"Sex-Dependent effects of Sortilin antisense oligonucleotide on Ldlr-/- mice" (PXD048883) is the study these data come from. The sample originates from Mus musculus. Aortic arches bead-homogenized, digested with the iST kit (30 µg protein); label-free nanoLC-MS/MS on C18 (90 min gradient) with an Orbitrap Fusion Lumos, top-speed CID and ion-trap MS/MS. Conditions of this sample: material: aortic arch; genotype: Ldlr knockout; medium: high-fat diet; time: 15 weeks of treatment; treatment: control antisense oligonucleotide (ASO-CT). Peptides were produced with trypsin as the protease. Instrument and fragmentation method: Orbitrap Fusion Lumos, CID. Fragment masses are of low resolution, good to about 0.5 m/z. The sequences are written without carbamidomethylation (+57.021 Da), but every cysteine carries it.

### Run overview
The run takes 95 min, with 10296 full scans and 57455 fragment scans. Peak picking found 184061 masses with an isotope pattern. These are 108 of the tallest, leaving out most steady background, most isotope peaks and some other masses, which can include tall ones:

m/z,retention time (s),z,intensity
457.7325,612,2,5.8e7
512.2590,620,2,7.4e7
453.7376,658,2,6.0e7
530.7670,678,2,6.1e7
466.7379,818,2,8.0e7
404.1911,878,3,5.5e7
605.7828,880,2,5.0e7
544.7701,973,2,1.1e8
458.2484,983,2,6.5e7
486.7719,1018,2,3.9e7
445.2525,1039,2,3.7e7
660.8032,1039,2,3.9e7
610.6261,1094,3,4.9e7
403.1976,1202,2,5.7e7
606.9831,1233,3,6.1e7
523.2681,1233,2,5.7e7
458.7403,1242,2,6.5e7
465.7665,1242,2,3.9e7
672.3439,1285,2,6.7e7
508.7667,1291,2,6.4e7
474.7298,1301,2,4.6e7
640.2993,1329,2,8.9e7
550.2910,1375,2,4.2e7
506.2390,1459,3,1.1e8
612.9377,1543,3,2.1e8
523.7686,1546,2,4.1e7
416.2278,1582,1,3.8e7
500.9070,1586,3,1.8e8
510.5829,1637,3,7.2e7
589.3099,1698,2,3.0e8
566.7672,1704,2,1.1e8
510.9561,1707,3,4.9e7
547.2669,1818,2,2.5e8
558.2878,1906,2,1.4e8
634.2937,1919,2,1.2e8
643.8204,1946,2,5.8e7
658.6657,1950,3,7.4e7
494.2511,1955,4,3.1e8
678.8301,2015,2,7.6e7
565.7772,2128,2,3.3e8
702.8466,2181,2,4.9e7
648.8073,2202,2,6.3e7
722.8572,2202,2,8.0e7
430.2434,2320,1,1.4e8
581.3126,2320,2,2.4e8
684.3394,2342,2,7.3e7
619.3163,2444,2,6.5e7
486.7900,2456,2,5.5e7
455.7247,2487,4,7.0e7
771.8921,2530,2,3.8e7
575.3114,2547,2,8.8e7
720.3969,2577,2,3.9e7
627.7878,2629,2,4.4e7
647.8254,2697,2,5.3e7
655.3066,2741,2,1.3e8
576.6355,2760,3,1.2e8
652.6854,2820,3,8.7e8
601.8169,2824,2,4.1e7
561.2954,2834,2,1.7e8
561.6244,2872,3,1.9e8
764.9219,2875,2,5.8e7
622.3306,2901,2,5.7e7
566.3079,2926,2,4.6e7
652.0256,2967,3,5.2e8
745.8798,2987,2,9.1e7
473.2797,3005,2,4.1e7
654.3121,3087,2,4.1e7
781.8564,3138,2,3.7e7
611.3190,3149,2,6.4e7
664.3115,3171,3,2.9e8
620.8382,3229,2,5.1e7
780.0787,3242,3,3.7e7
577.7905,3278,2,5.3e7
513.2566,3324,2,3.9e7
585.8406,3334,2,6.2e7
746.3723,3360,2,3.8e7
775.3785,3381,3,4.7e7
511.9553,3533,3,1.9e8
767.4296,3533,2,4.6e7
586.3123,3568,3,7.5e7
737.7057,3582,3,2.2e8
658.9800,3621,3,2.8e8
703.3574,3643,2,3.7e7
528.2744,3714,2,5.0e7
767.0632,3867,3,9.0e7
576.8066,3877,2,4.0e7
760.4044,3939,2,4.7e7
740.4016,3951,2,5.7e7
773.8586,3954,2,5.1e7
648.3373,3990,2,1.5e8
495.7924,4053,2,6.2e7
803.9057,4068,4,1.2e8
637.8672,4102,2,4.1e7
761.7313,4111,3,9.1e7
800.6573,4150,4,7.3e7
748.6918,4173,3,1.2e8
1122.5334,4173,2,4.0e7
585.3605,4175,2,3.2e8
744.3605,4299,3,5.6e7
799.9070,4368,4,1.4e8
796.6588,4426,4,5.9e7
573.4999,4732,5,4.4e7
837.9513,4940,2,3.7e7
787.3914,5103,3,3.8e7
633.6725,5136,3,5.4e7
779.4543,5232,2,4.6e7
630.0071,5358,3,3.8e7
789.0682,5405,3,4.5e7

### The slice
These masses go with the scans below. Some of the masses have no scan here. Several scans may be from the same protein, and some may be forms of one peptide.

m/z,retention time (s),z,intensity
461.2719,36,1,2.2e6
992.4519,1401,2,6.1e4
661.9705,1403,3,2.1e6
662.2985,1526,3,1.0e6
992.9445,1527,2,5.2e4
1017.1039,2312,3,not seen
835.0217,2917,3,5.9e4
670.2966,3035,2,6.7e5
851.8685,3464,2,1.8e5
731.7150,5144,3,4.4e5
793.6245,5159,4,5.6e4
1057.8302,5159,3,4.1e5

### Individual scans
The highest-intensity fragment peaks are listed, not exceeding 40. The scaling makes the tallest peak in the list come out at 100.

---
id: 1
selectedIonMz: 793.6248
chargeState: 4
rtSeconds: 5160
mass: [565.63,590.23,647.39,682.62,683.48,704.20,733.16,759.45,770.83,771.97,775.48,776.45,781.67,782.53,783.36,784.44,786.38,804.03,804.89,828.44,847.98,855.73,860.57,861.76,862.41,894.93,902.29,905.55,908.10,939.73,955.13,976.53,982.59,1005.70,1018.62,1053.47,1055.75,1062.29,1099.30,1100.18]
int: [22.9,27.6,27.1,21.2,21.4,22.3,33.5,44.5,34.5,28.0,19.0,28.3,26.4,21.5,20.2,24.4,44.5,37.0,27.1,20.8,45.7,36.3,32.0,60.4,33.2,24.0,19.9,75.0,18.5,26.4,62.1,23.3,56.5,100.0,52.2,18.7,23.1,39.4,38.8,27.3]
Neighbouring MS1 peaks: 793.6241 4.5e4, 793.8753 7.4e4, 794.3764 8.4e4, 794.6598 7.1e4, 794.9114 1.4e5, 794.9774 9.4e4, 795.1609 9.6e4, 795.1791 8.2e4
Fragment assignments:
647.39  y11^2
804.03  y14^2
860.57  y15^2
1055.75  y18^2
704.20  y18^3
1099.30  y19^2
733.16  y19^3
770.83  y20^3
861.76  y23^3
590.23  b5
862.41  b8
1062.29  b10 or b19-H2O^2
Likeliest peptide: VDEFVTGNLSFDQINQAFDLM(+15.99)HSGDSIR
Match confidence: 0.90
From: Alcohol dehydrogenase class-3 (Adh5, P28474)

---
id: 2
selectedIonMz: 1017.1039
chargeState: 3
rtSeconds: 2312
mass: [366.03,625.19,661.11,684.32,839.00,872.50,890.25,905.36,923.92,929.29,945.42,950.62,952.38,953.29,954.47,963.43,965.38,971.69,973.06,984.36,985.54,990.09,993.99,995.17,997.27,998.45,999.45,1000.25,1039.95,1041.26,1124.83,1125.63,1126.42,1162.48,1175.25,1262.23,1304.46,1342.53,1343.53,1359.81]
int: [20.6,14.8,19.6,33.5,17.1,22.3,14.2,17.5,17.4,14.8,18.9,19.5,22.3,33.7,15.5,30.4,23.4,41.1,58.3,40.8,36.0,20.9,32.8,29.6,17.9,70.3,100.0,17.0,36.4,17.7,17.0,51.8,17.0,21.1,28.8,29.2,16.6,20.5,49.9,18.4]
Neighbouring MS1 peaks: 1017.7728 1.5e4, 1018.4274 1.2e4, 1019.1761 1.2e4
Fragment assignments:
905.36  y8
1039.95  y19^2
1124.83  y21^2
872.50  b8
973.06  b18^2
684.32  b6-H2O
1342.53  b13-NH3
Likeliest peptide: EEGEQEVAVDEGSDENKVEAEEEGAENK
Match confidence: 0.60
From: High mobility group nucleosome-binding domain-containing protein 5 (Hmgn5, Q9JL35), if the peptide is right

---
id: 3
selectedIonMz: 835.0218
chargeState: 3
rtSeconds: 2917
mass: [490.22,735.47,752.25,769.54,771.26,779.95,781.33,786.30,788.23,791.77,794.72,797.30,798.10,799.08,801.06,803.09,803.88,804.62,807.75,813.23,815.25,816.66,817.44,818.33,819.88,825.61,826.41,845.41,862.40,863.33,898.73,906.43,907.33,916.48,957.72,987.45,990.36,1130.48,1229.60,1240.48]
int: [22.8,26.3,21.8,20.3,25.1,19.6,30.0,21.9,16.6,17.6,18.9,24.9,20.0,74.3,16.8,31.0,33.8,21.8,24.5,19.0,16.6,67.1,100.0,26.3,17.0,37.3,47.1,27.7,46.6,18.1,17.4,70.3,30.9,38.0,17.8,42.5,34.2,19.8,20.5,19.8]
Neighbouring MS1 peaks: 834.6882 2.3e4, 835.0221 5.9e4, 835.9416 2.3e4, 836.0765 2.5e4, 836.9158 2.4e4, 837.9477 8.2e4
Fragment assignments:
490.22  y4
862.40  y7
990.36  y8
1240.48  y10
799.08  y14^2
898.73  y16^2
906.43  b8
845.41  y7-NH3
863.33  y7 iso1
907.33  b8 iso1
Likeliest peptide: QVFESDEAPDGSSYQDEQDDLK via the M+1 peak
Match confidence: 0.90
From: Dedicator of cytokinesis protein 7 (Dock7, Q8R1A4)

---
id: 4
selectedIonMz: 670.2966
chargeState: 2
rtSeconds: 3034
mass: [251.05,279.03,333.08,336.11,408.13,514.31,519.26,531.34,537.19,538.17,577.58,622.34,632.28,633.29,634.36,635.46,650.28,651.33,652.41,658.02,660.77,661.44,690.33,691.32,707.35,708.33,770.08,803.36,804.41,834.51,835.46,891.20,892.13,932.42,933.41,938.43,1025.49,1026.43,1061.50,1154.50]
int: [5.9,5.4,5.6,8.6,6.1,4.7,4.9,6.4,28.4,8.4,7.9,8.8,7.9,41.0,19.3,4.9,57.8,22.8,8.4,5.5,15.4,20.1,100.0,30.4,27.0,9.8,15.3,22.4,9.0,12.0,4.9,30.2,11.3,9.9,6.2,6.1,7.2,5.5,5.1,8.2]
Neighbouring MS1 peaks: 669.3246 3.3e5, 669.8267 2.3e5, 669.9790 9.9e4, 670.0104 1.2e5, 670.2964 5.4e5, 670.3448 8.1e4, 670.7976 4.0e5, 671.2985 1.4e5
Fragment assignments:
336.11  y2
633.29  y5
690.33  y6
803.36  y7
932.42  y8
1061.50  y9
531.34  y9^2
279.03  b2
408.13  b3
537.19  b4
650.28  b5
707.35  b6
891.20  b8
632.28  b5-H2O
251.05  a2
661.44  parent-H2O^2
538.17  b4 iso1
634.36  y5 iso1
651.33  b5 iso1
691.32  y6 iso1
708.33  b6 iso1
892.13  b8 iso1
933.41  y8 iso1
Likeliest peptide: DYEEIGPSICR(+0.98)
Match confidence: 0.55
From: Actin-related protein 3 (Actr3, Q99JY9), if the peptide is right

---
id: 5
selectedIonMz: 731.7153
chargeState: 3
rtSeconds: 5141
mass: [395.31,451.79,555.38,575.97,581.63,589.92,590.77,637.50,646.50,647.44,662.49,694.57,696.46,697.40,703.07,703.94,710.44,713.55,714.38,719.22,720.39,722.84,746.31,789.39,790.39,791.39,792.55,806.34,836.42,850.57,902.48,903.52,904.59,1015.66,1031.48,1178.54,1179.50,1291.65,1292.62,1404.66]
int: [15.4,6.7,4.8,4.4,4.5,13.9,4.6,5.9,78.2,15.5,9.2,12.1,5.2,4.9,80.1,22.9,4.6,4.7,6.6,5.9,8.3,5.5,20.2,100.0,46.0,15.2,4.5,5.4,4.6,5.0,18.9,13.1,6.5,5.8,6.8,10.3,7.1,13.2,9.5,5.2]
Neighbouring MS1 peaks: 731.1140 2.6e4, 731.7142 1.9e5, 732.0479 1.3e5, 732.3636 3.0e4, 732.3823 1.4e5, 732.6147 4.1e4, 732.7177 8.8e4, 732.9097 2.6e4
Fragment assignments: none made
Likeliest peptide: no confident match

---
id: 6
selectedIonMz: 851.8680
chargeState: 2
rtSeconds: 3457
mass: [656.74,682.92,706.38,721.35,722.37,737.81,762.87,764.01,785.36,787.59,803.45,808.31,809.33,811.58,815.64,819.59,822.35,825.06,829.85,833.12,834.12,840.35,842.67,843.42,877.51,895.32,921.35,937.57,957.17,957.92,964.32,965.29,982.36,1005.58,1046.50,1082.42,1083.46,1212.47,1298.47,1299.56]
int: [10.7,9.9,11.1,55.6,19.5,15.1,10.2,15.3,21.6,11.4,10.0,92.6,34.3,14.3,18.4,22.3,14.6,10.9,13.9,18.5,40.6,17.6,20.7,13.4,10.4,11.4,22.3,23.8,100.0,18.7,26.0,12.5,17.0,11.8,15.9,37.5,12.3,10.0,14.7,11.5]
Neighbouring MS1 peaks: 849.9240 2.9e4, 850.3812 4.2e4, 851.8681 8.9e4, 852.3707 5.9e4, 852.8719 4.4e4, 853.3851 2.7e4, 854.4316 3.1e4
Fragment assignments: none made
Likeliest peptide: not identified

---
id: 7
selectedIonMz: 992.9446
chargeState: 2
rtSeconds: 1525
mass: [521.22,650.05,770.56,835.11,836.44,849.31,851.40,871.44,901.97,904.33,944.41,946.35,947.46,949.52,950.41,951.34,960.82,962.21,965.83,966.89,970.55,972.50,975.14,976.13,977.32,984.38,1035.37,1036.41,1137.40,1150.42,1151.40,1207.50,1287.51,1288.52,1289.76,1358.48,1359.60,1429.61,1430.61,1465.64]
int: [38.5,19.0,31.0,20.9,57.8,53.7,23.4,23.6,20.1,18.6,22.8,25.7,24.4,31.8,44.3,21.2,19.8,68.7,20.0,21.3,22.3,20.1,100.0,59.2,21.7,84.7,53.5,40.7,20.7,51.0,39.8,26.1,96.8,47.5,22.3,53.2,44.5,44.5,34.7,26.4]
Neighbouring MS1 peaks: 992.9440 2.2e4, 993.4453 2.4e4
Fragment assignments:
521.22  y4
650.05  y5
849.31  y7
1035.37  y9
1150.42  y10
1287.51  y11
1358.48  y12
1429.61  y13
871.44  y16^2
950.41  b9
1207.50  b12
984.38  parent-H2O^2
951.34  b9 iso1
1036.41  y9 iso1
1151.40  y10 iso1
1288.52  y11 iso1
1359.60  y12 iso1
1430.61  y13 iso1
Likeliest peptide: NEAIQAAHDSVAQEGQ(+0.98)CR
Match confidence: 0.75
Could also be: NEAIQAAHDSVAQ(+0.98)EGQCR, probability 0.15
Same sequence; the site is what is uncertain.
From: Ubiquitin carboxyl-terminal hydrolase isozyme L1 (Uchl1, Q9R0P9)

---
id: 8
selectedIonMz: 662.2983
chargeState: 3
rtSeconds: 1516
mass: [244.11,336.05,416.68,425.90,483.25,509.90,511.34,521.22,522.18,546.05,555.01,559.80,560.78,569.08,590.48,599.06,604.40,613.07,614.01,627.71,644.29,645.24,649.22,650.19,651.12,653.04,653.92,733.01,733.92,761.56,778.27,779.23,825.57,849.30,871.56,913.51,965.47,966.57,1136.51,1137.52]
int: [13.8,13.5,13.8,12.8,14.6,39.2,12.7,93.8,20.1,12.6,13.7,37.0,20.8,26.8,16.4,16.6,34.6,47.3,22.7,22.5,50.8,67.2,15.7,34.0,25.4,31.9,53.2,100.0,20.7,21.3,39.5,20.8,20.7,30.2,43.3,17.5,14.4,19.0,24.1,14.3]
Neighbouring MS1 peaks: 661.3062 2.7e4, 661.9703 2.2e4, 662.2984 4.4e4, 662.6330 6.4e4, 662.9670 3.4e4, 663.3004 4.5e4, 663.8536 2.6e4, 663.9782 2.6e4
Fragment assignments:
521.22  y4
650.19  y5
778.27  y6
849.30  y7
644.29  y11^2
871.56  y16^2
244.11  b2
1136.51  b11
569.08  b11^2
604.40  b12^2
733.01  b14^2
761.56  b15^2
559.80  b11-H2O^2
522.18  y4 iso1
1137.52  b11 iso1
Likeliest peptide: NEAIQAAHDSVAQEGQ(+0.98)CR
Match confidence: 0.55
Could also be: NEAIQAAHDSVAQEGQCR(+0.98), probability 0.35
Same sequence; the site is what is uncertain.
From: Ubiquitin carboxyl-terminal hydrolase isozyme L1 (Uchl1, Q9R0P9)

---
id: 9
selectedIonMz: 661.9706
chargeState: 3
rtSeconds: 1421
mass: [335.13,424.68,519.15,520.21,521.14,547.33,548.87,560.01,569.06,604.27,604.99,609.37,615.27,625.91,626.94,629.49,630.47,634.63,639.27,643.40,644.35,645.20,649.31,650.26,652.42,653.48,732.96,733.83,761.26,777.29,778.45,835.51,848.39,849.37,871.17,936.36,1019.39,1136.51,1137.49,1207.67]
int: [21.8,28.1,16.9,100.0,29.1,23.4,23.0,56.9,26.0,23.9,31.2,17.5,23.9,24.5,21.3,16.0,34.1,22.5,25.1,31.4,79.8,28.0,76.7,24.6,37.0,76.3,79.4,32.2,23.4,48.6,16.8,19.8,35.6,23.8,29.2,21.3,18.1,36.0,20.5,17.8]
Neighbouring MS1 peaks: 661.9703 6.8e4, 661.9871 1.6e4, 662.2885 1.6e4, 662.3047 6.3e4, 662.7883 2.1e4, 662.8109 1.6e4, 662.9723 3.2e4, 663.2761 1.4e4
Fragment assignments:
335.13  y2
520.21  y4
649.31  y5
777.29  y6
848.39  y7
424.68  y7^2
871.17  y16^2
519.15  b10^2
1136.51  b11
569.06  b11^2
1207.67  b12
604.27  b12^2
732.96  b14^2
761.26  b15^2
609.37  b6-H2O
1019.39  b10-H2O
835.51  y15^2 or b8
521.14  y4 iso1
650.26  y5 iso1
778.45  y6 iso1
849.37  y7 iso1
1137.49  b11 iso1
Likeliest peptide: NEAIQAAHDSVAQEGQCR
Match confidence: 0.99
From: Ubiquitin carboxyl-terminal hydrolase isozyme L1 (Uchl1, Q9R0P9)

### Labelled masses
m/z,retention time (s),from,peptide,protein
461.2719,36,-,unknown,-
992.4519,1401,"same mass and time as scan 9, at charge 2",NEAIQAAHDSVAQEGQCR,Uchl1
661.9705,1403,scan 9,NEAIQAAHDSVAQEGQCR,Uchl1
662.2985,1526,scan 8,NEAIQAAHDSVAQEGQ(+0.98)CR (site uncertain),Uchl1
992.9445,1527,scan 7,NEAIQAAHDSVAQEGQ(+0.98)CR (site uncertain),Uchl1
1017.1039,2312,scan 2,EEGEQEVAVDEGSDENKVEAEEEGAENK (uncertain),"Hmgn5, if the peptide is right"
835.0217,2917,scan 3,QVFESDEAPDGSSYQDEQDDLK via the M+1 peak,Dock7
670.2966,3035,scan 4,DYEEIGPSICR(+0.98) (uncertain),"Actr3, if the peptide is right"
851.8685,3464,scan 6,unknown,-
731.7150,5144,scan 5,unknown,-
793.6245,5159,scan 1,VDEFVTGNLSFDQINQAFDLM(+15.99)HSGDSIR,Adh5
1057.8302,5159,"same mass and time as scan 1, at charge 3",VDEFVTGNLSFDQINQAFDLM(+15.99)HSGDSIR,Adh5